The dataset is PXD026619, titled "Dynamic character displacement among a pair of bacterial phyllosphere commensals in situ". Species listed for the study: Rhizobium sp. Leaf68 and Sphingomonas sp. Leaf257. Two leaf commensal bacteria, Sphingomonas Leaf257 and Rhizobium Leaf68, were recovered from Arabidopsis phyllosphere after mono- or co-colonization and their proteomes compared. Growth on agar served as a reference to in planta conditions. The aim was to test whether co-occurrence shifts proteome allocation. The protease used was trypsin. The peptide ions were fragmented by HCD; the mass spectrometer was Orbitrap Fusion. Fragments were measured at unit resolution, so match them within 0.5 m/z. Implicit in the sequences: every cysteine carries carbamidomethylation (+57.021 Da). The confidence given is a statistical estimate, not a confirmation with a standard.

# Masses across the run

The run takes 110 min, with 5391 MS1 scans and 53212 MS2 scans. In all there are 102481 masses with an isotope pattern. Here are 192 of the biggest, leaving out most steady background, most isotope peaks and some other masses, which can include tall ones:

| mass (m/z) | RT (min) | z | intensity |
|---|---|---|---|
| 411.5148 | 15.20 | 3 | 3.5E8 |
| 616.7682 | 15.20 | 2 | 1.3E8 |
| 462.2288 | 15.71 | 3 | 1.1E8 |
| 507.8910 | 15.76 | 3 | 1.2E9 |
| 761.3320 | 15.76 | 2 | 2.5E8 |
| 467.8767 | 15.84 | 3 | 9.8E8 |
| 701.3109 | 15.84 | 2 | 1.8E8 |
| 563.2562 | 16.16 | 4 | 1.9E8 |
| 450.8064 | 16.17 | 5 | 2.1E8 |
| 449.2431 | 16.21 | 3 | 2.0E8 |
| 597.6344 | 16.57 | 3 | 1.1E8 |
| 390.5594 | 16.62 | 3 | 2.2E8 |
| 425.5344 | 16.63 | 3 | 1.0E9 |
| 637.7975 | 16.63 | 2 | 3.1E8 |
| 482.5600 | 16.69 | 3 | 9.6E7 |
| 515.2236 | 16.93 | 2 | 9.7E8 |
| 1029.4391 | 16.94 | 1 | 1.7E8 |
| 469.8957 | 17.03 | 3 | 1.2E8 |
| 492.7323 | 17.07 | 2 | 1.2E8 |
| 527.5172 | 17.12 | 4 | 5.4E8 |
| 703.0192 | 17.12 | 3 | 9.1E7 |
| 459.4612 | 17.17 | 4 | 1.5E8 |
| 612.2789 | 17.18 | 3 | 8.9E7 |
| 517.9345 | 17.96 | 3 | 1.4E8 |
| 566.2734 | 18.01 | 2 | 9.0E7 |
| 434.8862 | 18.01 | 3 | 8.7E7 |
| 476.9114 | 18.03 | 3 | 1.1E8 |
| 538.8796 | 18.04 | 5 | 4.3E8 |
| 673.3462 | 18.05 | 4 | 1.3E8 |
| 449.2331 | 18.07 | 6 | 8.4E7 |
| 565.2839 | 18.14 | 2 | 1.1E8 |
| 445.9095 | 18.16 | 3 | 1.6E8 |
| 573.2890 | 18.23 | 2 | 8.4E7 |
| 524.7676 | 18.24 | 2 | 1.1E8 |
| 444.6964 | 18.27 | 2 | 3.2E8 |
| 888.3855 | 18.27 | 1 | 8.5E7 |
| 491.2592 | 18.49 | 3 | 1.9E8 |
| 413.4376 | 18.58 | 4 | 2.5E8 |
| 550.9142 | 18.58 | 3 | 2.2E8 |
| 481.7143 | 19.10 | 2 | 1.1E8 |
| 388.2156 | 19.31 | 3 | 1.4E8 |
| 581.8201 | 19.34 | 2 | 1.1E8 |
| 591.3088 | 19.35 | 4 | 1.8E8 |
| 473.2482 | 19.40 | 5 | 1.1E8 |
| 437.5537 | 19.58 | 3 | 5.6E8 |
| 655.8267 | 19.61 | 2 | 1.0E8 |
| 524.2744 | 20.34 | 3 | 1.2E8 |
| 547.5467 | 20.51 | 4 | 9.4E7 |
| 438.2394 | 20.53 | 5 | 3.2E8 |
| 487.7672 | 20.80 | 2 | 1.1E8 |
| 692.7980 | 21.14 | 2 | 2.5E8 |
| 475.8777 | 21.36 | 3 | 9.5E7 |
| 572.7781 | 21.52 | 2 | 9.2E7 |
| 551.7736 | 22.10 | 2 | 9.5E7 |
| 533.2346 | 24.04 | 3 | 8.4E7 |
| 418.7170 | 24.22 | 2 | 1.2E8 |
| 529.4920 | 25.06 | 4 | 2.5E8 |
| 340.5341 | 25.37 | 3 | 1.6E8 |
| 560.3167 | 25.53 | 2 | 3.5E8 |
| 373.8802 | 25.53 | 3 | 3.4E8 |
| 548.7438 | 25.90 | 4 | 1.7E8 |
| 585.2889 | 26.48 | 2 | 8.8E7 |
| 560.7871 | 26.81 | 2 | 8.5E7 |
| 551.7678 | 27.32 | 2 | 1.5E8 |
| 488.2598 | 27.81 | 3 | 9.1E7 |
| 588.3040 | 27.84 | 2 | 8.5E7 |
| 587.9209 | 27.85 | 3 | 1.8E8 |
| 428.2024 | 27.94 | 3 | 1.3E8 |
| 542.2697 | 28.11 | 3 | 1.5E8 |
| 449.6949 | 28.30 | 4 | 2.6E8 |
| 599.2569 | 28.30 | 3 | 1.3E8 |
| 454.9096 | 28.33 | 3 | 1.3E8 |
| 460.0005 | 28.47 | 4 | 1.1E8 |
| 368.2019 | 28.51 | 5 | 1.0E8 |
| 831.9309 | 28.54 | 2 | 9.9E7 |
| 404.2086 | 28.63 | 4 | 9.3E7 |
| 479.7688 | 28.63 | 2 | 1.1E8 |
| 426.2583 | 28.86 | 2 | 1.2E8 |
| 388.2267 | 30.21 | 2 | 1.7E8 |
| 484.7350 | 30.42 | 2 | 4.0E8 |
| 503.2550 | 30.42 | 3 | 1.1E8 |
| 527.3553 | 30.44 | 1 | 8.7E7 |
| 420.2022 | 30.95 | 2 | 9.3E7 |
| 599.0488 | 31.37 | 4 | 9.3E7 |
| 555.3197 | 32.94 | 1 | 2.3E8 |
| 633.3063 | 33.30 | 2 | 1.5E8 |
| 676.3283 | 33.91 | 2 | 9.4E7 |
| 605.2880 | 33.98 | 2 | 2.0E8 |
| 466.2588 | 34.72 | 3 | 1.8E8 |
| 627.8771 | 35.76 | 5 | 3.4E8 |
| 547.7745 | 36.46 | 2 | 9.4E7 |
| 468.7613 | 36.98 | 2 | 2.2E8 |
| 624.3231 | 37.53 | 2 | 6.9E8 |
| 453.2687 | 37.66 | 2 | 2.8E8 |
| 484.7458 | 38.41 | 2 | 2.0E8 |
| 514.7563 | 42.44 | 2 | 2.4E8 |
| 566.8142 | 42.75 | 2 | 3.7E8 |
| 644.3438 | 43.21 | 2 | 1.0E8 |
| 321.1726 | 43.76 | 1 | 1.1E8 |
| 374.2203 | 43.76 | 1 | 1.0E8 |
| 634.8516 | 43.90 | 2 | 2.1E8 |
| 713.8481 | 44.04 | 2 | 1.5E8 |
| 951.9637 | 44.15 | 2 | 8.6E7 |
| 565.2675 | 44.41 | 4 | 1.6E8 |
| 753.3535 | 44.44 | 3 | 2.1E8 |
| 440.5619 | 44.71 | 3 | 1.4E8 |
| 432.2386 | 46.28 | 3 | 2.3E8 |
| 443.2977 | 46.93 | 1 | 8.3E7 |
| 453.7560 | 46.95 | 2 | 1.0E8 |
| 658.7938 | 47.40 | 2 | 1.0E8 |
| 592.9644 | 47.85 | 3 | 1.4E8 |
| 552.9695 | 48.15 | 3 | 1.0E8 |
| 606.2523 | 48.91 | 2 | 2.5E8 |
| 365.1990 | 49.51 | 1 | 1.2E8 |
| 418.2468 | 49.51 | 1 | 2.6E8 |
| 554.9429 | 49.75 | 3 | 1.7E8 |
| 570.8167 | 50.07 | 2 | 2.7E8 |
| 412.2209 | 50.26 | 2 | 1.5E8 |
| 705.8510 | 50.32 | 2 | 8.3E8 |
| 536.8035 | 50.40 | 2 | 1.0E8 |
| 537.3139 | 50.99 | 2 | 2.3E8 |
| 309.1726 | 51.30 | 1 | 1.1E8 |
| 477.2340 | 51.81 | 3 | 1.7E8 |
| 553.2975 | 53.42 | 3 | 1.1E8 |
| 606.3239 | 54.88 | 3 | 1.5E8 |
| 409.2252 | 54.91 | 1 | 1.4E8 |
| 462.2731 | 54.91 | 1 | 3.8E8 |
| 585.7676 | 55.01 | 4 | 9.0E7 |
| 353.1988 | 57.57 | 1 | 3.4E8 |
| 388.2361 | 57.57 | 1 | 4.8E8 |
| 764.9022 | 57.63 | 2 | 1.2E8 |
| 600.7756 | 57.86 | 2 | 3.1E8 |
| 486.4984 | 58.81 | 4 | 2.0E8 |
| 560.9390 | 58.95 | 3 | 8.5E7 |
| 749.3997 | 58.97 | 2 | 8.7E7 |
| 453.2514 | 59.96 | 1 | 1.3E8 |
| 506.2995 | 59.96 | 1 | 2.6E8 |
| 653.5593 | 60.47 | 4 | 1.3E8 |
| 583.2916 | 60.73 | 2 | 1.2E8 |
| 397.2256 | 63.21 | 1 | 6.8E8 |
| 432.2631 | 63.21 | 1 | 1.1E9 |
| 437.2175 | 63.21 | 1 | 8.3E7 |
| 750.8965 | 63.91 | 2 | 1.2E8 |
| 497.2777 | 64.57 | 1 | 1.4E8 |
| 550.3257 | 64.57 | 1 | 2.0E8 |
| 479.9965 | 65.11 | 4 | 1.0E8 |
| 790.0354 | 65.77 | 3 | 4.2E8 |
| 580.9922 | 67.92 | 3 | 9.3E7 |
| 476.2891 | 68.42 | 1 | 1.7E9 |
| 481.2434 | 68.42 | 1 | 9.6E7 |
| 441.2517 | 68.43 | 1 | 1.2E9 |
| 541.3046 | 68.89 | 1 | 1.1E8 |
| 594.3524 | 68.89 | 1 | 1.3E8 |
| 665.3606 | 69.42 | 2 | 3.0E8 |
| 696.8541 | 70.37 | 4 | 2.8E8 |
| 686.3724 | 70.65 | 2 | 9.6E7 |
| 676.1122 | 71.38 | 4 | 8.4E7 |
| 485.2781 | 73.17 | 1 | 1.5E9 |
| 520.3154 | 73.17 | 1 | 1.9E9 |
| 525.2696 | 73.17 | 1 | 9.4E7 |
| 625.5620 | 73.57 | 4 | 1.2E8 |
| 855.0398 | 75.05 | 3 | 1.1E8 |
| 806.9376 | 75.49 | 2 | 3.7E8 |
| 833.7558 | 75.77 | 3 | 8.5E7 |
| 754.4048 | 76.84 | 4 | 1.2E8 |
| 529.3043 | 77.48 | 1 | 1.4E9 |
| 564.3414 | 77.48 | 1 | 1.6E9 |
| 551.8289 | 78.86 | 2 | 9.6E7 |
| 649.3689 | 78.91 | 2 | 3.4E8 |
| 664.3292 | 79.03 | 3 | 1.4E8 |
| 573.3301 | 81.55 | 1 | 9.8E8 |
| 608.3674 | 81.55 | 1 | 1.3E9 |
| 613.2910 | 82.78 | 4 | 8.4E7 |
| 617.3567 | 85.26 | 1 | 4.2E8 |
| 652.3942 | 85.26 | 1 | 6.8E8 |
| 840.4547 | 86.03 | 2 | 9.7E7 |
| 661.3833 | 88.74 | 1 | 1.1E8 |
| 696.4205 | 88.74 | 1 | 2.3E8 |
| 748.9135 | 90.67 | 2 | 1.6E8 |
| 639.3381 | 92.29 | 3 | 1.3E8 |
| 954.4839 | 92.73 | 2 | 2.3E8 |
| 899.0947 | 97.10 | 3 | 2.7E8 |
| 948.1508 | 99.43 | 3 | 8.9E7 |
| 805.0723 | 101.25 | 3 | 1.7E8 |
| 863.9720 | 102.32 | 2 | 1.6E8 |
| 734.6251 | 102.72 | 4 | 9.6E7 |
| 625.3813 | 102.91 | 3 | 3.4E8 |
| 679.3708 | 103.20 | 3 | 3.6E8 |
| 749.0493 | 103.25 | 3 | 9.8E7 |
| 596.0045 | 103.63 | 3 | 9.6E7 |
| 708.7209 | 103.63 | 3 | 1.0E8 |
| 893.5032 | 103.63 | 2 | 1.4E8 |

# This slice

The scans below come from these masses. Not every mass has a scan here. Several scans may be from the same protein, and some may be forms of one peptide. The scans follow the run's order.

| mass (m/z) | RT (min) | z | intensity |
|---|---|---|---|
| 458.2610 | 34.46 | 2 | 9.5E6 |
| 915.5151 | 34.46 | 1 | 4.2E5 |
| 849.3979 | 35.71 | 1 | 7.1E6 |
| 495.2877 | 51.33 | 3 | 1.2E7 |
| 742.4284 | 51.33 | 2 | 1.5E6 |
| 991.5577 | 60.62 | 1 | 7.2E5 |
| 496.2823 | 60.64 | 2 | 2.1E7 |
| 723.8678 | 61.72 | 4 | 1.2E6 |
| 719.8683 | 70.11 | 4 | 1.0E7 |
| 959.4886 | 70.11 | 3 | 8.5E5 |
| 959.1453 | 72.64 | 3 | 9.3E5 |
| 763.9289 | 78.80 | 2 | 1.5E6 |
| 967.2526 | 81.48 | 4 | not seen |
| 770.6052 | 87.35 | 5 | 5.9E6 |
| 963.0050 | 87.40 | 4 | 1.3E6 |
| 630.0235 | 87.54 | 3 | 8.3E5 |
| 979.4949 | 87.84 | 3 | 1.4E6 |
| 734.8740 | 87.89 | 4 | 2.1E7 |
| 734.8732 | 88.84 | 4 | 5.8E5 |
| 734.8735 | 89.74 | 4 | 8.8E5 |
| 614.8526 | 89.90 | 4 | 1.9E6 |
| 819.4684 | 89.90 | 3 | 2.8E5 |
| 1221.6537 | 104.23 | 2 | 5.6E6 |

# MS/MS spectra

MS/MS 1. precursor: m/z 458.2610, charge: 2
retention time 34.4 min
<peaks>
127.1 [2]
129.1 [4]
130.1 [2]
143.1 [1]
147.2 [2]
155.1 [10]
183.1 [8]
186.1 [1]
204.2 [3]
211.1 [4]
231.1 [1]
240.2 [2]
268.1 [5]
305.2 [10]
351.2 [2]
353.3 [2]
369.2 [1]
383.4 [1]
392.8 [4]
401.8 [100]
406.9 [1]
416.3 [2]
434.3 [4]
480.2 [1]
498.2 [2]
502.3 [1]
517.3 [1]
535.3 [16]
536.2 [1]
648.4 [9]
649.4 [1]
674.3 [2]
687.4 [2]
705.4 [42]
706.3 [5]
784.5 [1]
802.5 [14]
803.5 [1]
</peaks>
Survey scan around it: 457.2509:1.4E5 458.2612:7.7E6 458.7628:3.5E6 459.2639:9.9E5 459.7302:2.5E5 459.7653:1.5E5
Ranking:
#1 LPGITETGK (99%)
Assignments: 147.2 (y1), 204.2 (y2), 305.2 (y3), 434.3 (y4), 535.3 (y5), 648.4 (y6), 705.4 (y7), 802.5 (y8), 401.8 (y8++), 211.1 (b2), 268.1 (b3), 129.1 (y1-H2O), 392.8 (y8-H2O++), 183.1 (a2), 536.2 (y5 M+1), 649.4 (y6 M+1), 706.3 (y7 M+1), 803.5 (y8 M+1)

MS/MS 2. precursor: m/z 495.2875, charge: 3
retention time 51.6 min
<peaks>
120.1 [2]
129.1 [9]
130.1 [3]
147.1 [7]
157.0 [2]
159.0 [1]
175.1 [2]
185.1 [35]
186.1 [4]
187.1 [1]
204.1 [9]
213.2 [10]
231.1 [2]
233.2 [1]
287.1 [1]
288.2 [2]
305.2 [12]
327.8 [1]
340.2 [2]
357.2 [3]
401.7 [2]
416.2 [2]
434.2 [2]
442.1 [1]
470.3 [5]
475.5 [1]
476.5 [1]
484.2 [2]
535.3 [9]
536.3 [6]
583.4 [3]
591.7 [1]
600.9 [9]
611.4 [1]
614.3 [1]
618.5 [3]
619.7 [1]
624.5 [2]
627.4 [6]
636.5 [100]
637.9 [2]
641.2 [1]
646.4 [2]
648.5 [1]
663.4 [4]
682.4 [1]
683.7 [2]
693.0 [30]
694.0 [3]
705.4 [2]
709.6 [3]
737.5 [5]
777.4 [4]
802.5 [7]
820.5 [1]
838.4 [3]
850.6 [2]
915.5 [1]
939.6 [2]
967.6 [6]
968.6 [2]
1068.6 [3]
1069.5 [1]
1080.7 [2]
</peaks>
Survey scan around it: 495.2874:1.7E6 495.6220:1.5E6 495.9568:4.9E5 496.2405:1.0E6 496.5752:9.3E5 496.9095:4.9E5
Relative to scan 1, the neutral mass is about 568.33 Da heavier. Shared peaks include that scan's y1, y2, y3, y4, y5, y7, y8 and y8++.
Ranking:
#1 VLAERLPGITETGK (99%)
Assignments: 147.1 (y1), 204.1 (y2), 305.2 (y3), 434.2 (y4), 535.3 (y5), 705.4 (y7), 802.5 (y8), 401.7 (y8++), 915.5 (y9), 600.9 (y11++), 636.5 (y12++), 693.0 (y13++), 213.2 (b2), 129.1 (y1-H2O), 288.2 (y3-NH3), 627.4 (y12-H2O++), 185.1 (a2)

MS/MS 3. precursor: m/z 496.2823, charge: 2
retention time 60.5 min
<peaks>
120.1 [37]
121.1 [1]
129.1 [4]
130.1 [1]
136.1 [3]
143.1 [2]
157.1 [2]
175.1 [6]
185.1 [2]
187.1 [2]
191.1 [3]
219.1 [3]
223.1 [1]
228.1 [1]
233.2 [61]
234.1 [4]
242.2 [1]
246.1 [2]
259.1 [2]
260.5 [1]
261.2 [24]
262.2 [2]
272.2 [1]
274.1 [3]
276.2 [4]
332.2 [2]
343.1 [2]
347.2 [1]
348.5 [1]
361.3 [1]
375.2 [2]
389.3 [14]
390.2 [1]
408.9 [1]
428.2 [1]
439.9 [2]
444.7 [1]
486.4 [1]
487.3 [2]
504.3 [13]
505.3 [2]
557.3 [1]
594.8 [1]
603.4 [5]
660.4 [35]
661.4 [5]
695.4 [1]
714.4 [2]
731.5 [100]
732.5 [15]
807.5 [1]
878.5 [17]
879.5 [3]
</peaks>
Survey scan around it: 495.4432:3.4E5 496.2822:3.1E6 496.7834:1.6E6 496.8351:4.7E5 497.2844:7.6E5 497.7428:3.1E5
Ranking:
#1 IFAGVDLTR (99%)
Assignments: 175.1 (y1), 276.2 (y2), 504.3 (y4), 660.4 (y6), 731.5 (y7), 878.5 (y8), 261.2 (b2), 332.2 (b3), 157.1 (y1-H2O), 714.4 (y7-NH3), 233.2 (a2), 389.3 (y3 or b4), 120.1 (imm. F), 505.3 (y4 M+1), 661.4 (y6 M+1), 732.5 (y7 M+1), 879.5 (y8 M+1)

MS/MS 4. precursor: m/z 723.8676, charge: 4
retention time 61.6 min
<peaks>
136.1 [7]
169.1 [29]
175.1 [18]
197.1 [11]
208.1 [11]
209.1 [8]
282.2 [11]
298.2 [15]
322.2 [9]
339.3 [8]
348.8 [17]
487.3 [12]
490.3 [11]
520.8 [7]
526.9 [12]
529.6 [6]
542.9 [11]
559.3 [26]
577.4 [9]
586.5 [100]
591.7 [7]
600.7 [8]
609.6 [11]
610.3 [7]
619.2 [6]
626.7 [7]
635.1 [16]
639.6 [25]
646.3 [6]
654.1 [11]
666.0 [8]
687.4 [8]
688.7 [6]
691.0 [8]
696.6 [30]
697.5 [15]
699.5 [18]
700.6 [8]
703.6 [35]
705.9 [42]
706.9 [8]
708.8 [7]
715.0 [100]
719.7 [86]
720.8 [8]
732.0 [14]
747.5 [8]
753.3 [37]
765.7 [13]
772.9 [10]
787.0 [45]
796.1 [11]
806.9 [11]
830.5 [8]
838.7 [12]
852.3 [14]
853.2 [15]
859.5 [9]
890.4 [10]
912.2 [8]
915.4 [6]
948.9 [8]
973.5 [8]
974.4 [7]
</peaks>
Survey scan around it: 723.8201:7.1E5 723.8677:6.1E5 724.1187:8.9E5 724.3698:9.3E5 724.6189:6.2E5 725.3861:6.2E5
Ranking:
#1 QPLPVTPTVHYNM(ox)GGIPTNYHGEVVR (99%)
Assignments: 175.1 (y1), 559.3 (y5), 696.6 (y6), 348.8 (y6++), 859.5 (y7), 973.5 (y8), 487.3 (y8++), 586.5 (y10++), 830.5 (y15++), 912.2 (y16++), 654.1 (y17+++), 753.3 (y20+++), 787.0 (y21+++), 339.3 (b3), 691.0 (y13-H2O++), 208.1 (b2-H2O), 322.2 (b3-NH3), 915.4 (b9-H2O), 796.1 (b15-H2O++), 852.3 (y23+++ or b16-H2O++), 719.7 (precursor-H2O++++), 136.1 (imm. Y), 697.5 (y6 M+1)

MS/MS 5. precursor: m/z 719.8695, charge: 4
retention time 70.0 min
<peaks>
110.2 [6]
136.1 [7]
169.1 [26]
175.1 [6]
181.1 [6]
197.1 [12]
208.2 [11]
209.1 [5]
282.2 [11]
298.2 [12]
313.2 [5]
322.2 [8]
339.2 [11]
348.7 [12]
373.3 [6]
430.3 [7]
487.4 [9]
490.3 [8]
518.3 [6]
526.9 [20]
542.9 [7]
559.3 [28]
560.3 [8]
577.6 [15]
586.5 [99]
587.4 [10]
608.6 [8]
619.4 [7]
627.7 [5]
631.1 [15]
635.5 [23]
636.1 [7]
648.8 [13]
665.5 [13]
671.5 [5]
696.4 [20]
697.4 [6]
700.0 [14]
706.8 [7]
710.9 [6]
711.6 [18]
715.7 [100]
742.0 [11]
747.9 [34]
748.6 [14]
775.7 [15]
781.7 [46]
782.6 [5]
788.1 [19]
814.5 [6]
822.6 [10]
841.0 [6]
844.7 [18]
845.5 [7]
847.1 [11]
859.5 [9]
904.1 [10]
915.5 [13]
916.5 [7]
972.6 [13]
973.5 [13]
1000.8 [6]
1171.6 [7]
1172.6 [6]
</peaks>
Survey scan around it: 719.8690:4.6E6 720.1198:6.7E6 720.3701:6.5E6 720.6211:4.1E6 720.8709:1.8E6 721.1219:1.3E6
Relative to scan 4, this peptide measures about 15.99 Da lighter. Recurring here: scan 4's y1, y5, y6, y6++, y7, y8, y8++ and y10++. Moved by the same mass, divided by the ion's charge: scan 4's y15++ to 822.6, y16++ to 904.1, y17+++ to 648.8, y20+++ to 747.9, y21+++ to 781.7.
Ranking:
#1 QPLPVTPTVHYNMGGIPTNYHGEVVR (99%)
Assignments: 175.1 (y1), 373.3 (y3), 559.3 (y5), 696.4 (y6), 348.7 (y6++), 859.5 (y7), 430.3 (y7++), 973.5 (y8), 487.4 (y8++), 586.5 (y10++), 671.5 (y12++), 700.0 (y13++), 822.6 (y15++), 904.1 (y16++), 972.6 (y17++), 648.8 (y17+++), 747.9 (y20+++), 781.7 (y21+++), 847.1 (y23+++), 339.2 (b3), 208.2 (b2-H2O), 322.2 (b3-NH3), 518.3 (b5-NH3), 619.4 (b6-NH3), 915.5 (b9-H2O), 788.1 (b15-H2O++), 844.7 (b16-H2O++), 110.2 (imm. H), 136.1 (imm. Y), 560.3 (y5 M+1), 697.4 (y6 M+1)

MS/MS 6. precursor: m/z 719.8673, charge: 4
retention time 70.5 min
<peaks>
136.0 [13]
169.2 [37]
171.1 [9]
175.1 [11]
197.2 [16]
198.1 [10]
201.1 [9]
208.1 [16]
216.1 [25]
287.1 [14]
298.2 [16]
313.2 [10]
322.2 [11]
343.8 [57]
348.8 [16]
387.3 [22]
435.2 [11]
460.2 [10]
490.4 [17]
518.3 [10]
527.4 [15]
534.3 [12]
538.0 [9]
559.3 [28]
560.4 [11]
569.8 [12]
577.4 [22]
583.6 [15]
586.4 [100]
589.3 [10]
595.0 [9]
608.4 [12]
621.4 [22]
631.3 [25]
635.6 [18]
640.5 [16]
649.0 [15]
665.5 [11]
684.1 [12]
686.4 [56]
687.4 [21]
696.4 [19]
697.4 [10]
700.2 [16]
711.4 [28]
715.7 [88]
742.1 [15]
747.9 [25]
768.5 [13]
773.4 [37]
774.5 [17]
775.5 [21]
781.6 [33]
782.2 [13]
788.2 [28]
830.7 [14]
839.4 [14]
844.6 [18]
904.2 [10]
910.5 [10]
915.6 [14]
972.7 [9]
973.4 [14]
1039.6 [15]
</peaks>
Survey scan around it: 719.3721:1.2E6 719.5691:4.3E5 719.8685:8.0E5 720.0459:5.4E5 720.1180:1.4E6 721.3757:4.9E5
The same precursor as scan 5 and at about the same time. Recurring here: that scan's y6, y6++, y8, y10++, y13++, y16++, y17++ and y21+++.
Ranking:
#1 QPLPVTPTVHYNMGGIPTNYHGEVVR (99%)
Assignments: 175.1 (y1), 559.3 (y5), 696.4 (y6), 348.8 (y6++), 973.4 (y8), 538.0 (y9++), 586.4 (y10++), 700.2 (y13++), 904.2 (y16++), 972.7 (y17++), 781.6 (y21+++), 768.5 (b14++), 773.4 (b21+++), 208.1 (b2-H2O), 322.2 (b3-NH3), 518.3 (b5-NH3), 915.6 (b9-H2O), 136.0 (imm. Y), 560.4 (y5 M+1), 697.4 (y6 M+1)

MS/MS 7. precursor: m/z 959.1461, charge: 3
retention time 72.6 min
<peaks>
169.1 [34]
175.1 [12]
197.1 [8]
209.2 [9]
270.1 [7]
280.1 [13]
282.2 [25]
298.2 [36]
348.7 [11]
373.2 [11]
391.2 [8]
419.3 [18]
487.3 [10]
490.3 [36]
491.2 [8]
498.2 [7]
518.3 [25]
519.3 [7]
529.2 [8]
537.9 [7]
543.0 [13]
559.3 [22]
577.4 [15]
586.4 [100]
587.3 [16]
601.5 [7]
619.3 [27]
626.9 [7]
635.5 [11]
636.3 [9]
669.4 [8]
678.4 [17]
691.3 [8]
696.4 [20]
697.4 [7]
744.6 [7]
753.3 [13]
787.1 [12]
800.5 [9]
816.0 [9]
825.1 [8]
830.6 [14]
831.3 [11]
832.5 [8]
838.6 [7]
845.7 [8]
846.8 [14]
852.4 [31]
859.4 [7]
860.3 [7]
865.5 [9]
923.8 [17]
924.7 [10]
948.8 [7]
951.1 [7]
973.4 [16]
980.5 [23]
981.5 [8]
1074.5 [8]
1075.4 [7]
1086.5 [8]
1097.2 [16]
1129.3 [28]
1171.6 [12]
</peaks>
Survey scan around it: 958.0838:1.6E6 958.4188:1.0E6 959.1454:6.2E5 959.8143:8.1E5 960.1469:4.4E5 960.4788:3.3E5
Relative to scan 4, this peptide measures about 17.02 Da lighter. Shared peaks include that scan's y6, y6++, y7, y8, y8++, y10++, y15++ and y20+++.
Ranking:
#1 (pyro)-QPLPVTPTVHYNM(ox)GGIPTNYHGEVVR (99%)
Assignments: 175.1 (y1), 373.2 (y3), 559.3 (y5), 280.1 (y5++), 696.4 (y6), 348.7 (y6++), 859.4 (y7), 973.4 (y8), 487.3 (y8++), 1074.5 (y9), 537.9 (y9++), 1171.6 (y10), 586.4 (y10++), 830.6 (y15++), 980.5 (y17++), 1129.3 (y20++), 753.3 (y20+++), 852.4 (y23+++), 209.2 (b2), 419.3 (b4), 518.3 (b5), 619.3 (b6), 678.4 (y6-H2O), 391.2 (a4), 490.3 (a5), 519.3 (b5 M+1), 697.4 (y6 M+1)

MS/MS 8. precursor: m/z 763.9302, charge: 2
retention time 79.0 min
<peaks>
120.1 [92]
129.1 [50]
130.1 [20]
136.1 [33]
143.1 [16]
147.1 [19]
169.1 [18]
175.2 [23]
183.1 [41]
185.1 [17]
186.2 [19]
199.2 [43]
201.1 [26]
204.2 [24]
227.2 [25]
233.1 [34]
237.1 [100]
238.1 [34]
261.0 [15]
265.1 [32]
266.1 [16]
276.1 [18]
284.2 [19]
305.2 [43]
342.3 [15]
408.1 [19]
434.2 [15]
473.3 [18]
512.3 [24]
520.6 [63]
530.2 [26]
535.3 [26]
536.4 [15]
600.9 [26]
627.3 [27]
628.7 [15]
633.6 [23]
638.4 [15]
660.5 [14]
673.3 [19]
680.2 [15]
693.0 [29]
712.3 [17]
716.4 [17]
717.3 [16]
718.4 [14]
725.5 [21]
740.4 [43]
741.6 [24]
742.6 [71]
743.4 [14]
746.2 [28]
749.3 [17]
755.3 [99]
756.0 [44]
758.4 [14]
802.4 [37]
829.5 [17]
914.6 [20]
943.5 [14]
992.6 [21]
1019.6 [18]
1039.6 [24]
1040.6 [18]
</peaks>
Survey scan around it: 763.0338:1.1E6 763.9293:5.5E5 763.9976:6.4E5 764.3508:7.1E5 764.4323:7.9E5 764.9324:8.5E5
Relative to scan 2, the neutral mass is about 43.01 Da heavier. The peaks in common include scan 2's y1, y2, y3, y4, y5, y8, y11++ and y13++.
Ranking:
#1 (carb)-VLAERLPGITETGK (90%)
Assignments: 147.1 (y1), 204.2 (y2), 305.2 (y3), 434.2 (y4), 535.3 (y5), 802.4 (y8), 600.9 (y11++), 693.0 (y13++), 143.1 (b1), 725.5 (b6), 992.6 (b9), 129.1 (y1-H2O), 186.2 (y2-H2O), 755.3 (precursor-H2O++)

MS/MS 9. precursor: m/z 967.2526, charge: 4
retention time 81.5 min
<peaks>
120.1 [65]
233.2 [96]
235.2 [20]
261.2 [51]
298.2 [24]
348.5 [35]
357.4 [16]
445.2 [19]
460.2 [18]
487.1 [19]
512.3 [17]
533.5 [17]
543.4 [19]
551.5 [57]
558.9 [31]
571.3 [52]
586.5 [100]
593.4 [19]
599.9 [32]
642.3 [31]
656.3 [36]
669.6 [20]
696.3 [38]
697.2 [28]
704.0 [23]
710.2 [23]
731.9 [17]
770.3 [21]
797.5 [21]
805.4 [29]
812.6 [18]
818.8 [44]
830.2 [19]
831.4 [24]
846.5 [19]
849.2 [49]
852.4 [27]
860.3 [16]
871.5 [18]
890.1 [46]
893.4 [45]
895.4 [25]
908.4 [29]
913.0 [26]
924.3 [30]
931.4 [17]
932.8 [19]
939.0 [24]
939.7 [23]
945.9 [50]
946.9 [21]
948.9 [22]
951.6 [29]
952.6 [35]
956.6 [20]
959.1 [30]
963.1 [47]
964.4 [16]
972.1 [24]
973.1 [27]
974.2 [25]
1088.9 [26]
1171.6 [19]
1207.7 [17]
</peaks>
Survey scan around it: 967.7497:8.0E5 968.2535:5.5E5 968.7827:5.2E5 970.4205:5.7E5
Ranking:
#1 IFAGVDLTRQPLPVTPTVHYNM(ox)GGIPTNYHGEVVR selected as M+1 (90%)
Assignments: 696.3 (y6), 1171.6 (y10), 586.5 (y10++), 852.4 (y23+++), 890.1 (y24+++), 261.2 (b2), 551.5 (b10++), 599.9 (b11++), 656.3 (b12++), 931.4 (b26+++), 233.2 (a2), 120.1 (imm. F)

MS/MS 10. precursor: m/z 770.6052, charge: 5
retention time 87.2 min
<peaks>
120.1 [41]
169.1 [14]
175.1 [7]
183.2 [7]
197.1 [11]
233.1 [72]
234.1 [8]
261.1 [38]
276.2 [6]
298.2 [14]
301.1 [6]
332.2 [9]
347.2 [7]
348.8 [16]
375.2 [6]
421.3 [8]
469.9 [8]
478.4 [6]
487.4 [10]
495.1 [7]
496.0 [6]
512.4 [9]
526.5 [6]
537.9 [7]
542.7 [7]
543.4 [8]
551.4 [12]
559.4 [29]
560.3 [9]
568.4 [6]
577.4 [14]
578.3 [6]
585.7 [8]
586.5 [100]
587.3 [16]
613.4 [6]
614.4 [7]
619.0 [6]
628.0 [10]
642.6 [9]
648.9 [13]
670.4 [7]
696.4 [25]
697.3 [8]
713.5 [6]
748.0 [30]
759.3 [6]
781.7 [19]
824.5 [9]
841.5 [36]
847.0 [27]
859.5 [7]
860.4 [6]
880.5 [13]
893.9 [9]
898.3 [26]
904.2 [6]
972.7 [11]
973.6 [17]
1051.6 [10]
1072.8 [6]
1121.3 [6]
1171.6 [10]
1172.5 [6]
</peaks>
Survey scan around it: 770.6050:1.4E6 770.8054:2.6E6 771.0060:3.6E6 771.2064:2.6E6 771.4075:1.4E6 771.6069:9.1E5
Relative to scan 5, this peptide measures about 972.54 Da heavier. The peaks in common include that scan's y6++, y7, y10++, y17++, y17+++, y20+++, y21+++ and y23+++.
Ranking:
#1 IFAGVDLTRQPLPVTPTVHYNMGGIPTNYHGEVVR (99%)
Assignments: 175.1 (y1), 559.4 (y5), 696.4 (y6), 348.8 (y6++), 859.5 (y7), 537.9 (y9++), 1171.6 (y10), 586.5 (y10++), 972.7 (y17++), 648.9 (y17+++), 1072.8 (y19++), 748.0 (y20+++), 781.7 (y21+++), 847.0 (y23+++), 261.1 (b2), 332.2 (b3), 551.4 (b10++), 893.9 (b25+++), 233.1 (a2), 487.4 (b9++ or y8++), 973.6 (b9 or y8), 120.1 (imm. F), 560.3 (y5 M+1), 697.3 (y6 M+1), 1172.5 (y10 M+1)

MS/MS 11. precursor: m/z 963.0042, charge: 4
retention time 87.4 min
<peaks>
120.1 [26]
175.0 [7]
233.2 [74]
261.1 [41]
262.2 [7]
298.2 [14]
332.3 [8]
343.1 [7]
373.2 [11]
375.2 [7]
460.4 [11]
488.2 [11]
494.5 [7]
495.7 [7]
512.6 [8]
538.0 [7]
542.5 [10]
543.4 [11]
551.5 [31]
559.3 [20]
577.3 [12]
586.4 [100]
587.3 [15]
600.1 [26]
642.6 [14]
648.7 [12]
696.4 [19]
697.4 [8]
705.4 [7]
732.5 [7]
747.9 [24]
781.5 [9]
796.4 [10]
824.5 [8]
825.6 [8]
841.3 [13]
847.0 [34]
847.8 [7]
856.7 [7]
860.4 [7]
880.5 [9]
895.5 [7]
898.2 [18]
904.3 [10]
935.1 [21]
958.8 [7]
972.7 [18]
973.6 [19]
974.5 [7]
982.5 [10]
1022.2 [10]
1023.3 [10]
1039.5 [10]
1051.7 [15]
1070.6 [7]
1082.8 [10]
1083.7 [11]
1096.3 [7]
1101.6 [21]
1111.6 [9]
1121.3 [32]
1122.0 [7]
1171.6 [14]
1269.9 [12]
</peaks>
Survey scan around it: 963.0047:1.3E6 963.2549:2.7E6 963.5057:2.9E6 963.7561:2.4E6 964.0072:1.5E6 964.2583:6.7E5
The same neutral mass as scan 10, in a different charge state and at about the same time. Recurring here: scan 10's y9++, y10, y10++, y17++, y17+++, y20+++, y21+++ and y23+++.
Ranking:
#1 IFAGVDLTRQPLPVTPTVHYNMGGIPTNYHGEVVR (99%)
Assignments: 175.0 (y1), 373.2 (y3), 559.3 (y5), 696.4 (y6), 538.0 (y9++), 1171.6 (y10), 586.4 (y10++), 972.7 (y17++), 648.7 (y17+++), 1121.3 (y20++), 747.9 (y20+++), 781.5 (y21+++), 1269.9 (y23++), 847.0 (y23+++), 261.1 (b2), 332.3 (b3), 488.2 (b5), 1101.6 (b10), 551.5 (b10++), 600.1 (b11++), 233.2 (a2), 460.4 (a5), 904.3 (b17++ or y16++), 973.6 (b9 or y8), 1022.2 (y18++ or b19++), 120.1 (imm. F), 697.4 (y6 M+1)

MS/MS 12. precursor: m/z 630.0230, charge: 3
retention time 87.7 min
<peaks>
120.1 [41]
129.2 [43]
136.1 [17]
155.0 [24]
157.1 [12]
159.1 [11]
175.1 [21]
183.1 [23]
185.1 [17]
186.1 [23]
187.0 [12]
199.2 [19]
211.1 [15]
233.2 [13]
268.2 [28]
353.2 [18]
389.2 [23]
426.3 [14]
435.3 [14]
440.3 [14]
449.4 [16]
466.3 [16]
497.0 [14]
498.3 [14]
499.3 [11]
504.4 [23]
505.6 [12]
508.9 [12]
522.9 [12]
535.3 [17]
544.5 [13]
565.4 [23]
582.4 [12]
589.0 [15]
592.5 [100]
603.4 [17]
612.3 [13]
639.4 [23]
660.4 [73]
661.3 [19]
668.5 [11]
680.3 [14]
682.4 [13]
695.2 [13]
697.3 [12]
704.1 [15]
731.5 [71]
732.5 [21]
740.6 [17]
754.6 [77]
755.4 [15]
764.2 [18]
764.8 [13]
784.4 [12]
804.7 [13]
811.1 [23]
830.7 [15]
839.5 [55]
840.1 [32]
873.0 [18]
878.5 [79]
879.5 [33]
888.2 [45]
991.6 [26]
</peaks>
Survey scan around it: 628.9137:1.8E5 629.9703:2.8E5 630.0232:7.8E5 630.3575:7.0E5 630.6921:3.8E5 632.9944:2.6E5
Relative to scan 3, this peptide measures about 896.50 Da heavier. The peaks in common include that scan's y1, y4, y6, y7 and y8.
Ranking:
#1 LPGITETGKIFAGVDLTR (99%)
Assignments: 175.1 (y1), 389.2 (y3), 504.4 (y4), 603.4 (y5), 660.4 (y6), 731.5 (y7), 878.5 (y8), 991.6 (y9), 589.0 (y11++), 639.4 (y12++), 704.1 (y13++), 754.6 (y14++), 811.1 (y15++), 839.5 (y16++), 888.2 (y17++), 592.5 (y17+++), 211.1 (b2), 268.2 (b3), 449.4 (b9++), 157.1 (y1-H2O), 183.1 (a2), 353.2 (a4), 120.1 (imm. F), 661.3 (y6 M+1), 732.5 (y7 M+1), 879.5 (y8 M+1)

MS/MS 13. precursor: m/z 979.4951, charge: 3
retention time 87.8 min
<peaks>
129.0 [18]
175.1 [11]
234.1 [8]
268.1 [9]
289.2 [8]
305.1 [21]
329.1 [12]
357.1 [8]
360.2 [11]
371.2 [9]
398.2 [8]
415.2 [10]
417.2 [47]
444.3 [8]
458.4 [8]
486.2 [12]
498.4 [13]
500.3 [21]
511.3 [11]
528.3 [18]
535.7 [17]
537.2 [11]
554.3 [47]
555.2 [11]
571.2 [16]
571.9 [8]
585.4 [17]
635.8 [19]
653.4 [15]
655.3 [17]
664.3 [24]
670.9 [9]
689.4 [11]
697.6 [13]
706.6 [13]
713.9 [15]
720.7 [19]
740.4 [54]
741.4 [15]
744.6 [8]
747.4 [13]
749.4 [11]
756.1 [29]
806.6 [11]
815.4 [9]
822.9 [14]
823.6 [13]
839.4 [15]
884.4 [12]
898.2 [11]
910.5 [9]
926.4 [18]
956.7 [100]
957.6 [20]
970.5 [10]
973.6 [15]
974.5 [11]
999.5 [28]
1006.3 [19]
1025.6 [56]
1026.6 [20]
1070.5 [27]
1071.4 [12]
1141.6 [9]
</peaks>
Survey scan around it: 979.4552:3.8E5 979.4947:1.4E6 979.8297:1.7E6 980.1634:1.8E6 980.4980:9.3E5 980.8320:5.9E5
Ranking:
#1 LKDGNPDSVVPGLFAVGEAACVSVHGANR (99%)
Assignments: 175.1 (y1), 289.2 (y2), 360.2 (y3), 417.2 (y4), 554.3 (y5), 653.4 (y6), 839.4 (y8), 999.5 (y9), 1070.5 (y10), 1141.6 (y11), 635.8 (y12++), 664.3 (y13++), 713.9 (y14++), 749.4 (y15++), 822.9 (y16++), 956.7 (y19++), 1006.3 (y20++), 357.1 (b3), 528.3 (b5), 926.4 (b9), 1025.6 (b10), 720.7 (b14++), 756.1 (b15++), 511.3 (b5-NH3), 740.4 (y7 or b7), 973.6 (precursor-H2O+++), 555.2 (y5 M+1), 1026.6 (b10 M+1), 1071.4 (y10 M+1)

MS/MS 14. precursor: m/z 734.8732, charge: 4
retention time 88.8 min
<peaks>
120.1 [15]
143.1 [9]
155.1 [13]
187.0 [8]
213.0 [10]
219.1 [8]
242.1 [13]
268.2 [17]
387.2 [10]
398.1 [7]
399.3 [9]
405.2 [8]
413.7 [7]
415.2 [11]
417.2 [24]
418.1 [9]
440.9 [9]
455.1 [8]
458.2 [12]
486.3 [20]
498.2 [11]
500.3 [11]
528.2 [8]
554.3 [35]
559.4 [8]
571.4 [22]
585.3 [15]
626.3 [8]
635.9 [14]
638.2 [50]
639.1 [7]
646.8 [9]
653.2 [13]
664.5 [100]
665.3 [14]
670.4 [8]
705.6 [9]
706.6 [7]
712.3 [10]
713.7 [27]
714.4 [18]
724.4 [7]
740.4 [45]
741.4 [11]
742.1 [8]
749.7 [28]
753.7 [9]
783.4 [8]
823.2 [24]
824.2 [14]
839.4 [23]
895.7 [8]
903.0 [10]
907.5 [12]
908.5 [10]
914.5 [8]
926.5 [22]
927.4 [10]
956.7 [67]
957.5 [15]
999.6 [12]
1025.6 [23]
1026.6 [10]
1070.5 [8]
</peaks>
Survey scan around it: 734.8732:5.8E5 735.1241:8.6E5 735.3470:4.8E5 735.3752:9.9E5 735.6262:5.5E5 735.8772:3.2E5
Same neutral mass as scan 13, in a different charge state. Shared peaks include scan 13's y9, y10, y12++, y13++, y14++, y15++, y16++ and y19++.
Ranking:
#1 LKDGNPDSVVPGLFAVGEAACVSVHGANR (99%)
Assignments: 417.2 (y4), 554.3 (y5), 653.2 (y6), 839.4 (y8), 999.6 (y9), 1070.5 (y10), 571.4 (y11++), 635.9 (y12++), 664.5 (y13++), 713.7 (y14++), 749.7 (y15++), 823.2 (y16++), 956.7 (y19++), 638.2 (y19+++), 242.1 (b2), 528.2 (b5), 926.5 (b9), 1025.6 (b10), 646.8 (b13++), 399.3 (y4-H2O), 740.4 (y7 or b7), 120.1 (imm. F), 418.1 (y4 M+1), 927.4 (b9 M+1), 1026.6 (b10 M+1)

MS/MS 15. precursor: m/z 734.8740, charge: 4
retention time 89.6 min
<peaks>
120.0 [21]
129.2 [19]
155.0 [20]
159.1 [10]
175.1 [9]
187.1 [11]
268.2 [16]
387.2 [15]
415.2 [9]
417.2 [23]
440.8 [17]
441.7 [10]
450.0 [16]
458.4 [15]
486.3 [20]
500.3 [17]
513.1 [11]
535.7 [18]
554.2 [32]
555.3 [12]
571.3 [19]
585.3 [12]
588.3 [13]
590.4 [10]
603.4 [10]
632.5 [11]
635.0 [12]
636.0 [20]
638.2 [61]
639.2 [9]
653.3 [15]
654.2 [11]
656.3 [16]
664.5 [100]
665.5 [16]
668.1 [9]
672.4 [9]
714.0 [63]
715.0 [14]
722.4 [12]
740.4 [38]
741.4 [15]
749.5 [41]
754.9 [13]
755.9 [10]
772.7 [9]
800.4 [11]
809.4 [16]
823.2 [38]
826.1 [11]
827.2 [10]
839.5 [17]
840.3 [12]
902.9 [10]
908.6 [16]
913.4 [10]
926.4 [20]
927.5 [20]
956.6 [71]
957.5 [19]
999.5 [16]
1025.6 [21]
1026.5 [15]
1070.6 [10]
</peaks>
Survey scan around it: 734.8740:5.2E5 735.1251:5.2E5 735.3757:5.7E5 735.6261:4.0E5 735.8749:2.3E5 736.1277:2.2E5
The same precursor as scan 14. The peaks in common include scan 14's y11++, y12++, y13++, y14++, y15++, y16++, y19++ and y19+++.
Ranking:
#1 LKDGNPDSVVPGLFAVGEAACVSVHGANR (99%)
Assignments: 175.1 (y1), 417.2 (y4), 554.2 (y5), 653.3 (y6), 839.5 (y8), 999.5 (y9), 1070.6 (y10), 535.7 (y10++), 571.3 (y11++), 636.0 (y12++), 664.5 (y13++), 714.0 (y14++), 749.5 (y15++), 823.2 (y16++), 956.6 (y19++), 638.2 (y19+++), 926.4 (b9), 1025.6 (b10), 590.4 (b12++), 809.4 (b8-H2O), 722.4 (b7-H2O or y7-H2O), 740.4 (y7 or b7), 120.0 (imm. F), 555.3 (y5 M+1), 840.3 (y8 M+1), 1026.5 (b10 M+1)

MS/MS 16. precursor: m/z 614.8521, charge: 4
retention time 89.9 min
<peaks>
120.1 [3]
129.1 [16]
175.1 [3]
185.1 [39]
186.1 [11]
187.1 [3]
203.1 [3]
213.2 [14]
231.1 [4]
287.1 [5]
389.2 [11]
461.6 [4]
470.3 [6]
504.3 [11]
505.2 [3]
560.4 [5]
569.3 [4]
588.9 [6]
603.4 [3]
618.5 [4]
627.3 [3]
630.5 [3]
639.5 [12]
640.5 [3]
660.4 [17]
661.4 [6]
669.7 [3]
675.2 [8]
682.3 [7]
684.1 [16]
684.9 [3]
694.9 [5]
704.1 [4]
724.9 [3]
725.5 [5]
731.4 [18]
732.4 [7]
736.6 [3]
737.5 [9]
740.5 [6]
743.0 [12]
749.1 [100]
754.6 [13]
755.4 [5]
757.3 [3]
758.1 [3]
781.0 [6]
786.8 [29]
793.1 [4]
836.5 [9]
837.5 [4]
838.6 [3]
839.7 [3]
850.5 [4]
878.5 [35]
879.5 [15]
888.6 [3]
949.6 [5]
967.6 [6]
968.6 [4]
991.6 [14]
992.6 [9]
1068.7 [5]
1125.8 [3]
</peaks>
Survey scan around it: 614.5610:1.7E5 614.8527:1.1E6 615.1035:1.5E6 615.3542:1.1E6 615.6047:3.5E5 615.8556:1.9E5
Relative to scan 12, this peptide measures about 568.33 Da heavier. The peaks in common include that scan's y6, y7, y8, y9, y11++, y12++, y14++ and y16++. Shifted by that mass: scan 12's b3 to 836.5 (b8 here).
Ranking:
#1 VLAERLPGITETGKIFAGVDLTR (99%)
Assignments: 175.1 (y1), 389.2 (y3), 504.3 (y4), 603.4 (y5), 660.4 (y6), 731.4 (y7), 878.5 (y8), 991.6 (y9), 588.9 (y11++), 639.5 (y12++), 754.6 (y14++), 839.7 (y16++), 749.1 (y21+++), 786.8 (y22+++), 213.2 (b2), 569.3 (b5), 682.3 (b6), 836.5 (b8), 949.6 (b9), 185.1 (a2), 743.0 (y21-H2O+++ or y21-NH3+++), 120.1 (imm. F), 505.2 (y4 M+1), 661.4 (y6 M+1), 732.4 (y7 M+1), 837.5 (b8 M+1), 879.5 (y8 M+1), 992.6 (y9 M+1)

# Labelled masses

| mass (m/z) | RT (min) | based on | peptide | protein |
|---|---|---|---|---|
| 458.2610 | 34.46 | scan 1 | LPGITETGK | Succinate dehydrogenase flavoprotein subunit (A0A7Y7QTB3) |
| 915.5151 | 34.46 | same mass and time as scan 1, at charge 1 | LPGITETGK | Succinate dehydrogenase flavoprotein subunit (A0A7Y7QTB3) |
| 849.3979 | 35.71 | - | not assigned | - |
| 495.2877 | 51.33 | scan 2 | VLAERLPGITETGK | Succinate dehydrogenase flavoprotein subunit (A0A7Y7QTB3) |
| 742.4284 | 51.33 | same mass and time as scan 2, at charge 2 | VLAERLPGITETGK | Succinate dehydrogenase flavoprotein subunit (A0A7Y7QTB3) |
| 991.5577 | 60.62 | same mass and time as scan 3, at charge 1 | IFAGVDLTR | Succinate dehydrogenase flavoprotein subunit (A0A7Y7QTB3) |
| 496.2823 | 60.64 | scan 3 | IFAGVDLTR | Succinate dehydrogenase flavoprotein subunit (A0A7Y7QTB3) |
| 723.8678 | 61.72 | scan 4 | QPLPVTPTVHYNM(ox)GGIPTNYHGEVVR | Succinate dehydrogenase flavoprotein subunit (A0A7Y7QTB3) |
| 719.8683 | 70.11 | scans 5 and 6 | QPLPVTPTVHYNMGGIPTNYHGEVVR | Succinate dehydrogenase flavoprotein subunit (A0A7Y7QTB3) |
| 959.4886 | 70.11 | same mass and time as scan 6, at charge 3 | QPLPVTPTVHYNMGGIPTNYHGEVVR | Succinate dehydrogenase flavoprotein subunit (A0A7Y7QTB3) |
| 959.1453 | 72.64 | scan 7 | (pyro)-QPLPVTPTVHYNM(ox)GGIPTNYHGEVVR | Succinate dehydrogenase flavoprotein subunit (A0A7Y7QTB3) |
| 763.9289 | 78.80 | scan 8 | (carb)-VLAERLPGITETGK | Succinate dehydrogenase flavoprotein subunit (A0A7Y7QTB3) |
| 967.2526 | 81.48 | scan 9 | IFAGVDLTRQPLPVTPTVHYNM(ox)GGIPTNYHGEVVR selected as M+1 | Succinate dehydrogenase flavoprotein subunit (A0A7Y7QTB3) |
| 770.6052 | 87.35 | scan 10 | IFAGVDLTRQPLPVTPTVHYNMGGIPTNYHGEVVR | Succinate dehydrogenase flavoprotein subunit (A0A7Y7QTB3) |
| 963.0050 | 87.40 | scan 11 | IFAGVDLTRQPLPVTPTVHYNMGGIPTNYHGEVVR | Succinate dehydrogenase flavoprotein subunit (A0A7Y7QTB3) |
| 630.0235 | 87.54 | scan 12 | LPGITETGKIFAGVDLTR | Succinate dehydrogenase flavoprotein subunit (A0A7Y7QTB3) |
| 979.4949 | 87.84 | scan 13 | LKDGNPDSVVPGLFAVGEAACVSVHGANR | Succinate dehydrogenase flavoprotein subunit (A0A7Y7QTB3) |
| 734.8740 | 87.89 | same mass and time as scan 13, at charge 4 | LKDGNPDSVVPGLFAVGEAACVSVHGANR | Succinate dehydrogenase flavoprotein subunit (A0A7Y7QTB3) |
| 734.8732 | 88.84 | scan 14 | LKDGNPDSVVPGLFAVGEAACVSVHGANR | Succinate dehydrogenase flavoprotein subunit (A0A7Y7QTB3) |
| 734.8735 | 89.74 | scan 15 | LKDGNPDSVVPGLFAVGEAACVSVHGANR | Succinate dehydrogenase flavoprotein subunit (A0A7Y7QTB3) |
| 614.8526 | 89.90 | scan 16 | VLAERLPGITETGKIFAGVDLTR | Succinate dehydrogenase flavoprotein subunit (A0A7Y7QTB3) |
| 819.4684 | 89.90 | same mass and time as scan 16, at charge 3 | VLAERLPGITETGKIFAGVDLTR | Succinate dehydrogenase flavoprotein subunit (A0A7Y7QTB3) |
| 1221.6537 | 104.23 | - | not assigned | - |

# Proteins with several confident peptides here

- Scans 1, 2, 3, 4, 5, 6, 7, 8, 9, 10, 11, 12, 13, 14, 15 and 16: 8 peptides of Succinate dehydrogenase flavoprotein subunit (HKX05_09385, A0A7Y7QTB3, Sphingomonas sanguinis). These scans cover residues 327-404 of its 602 residues.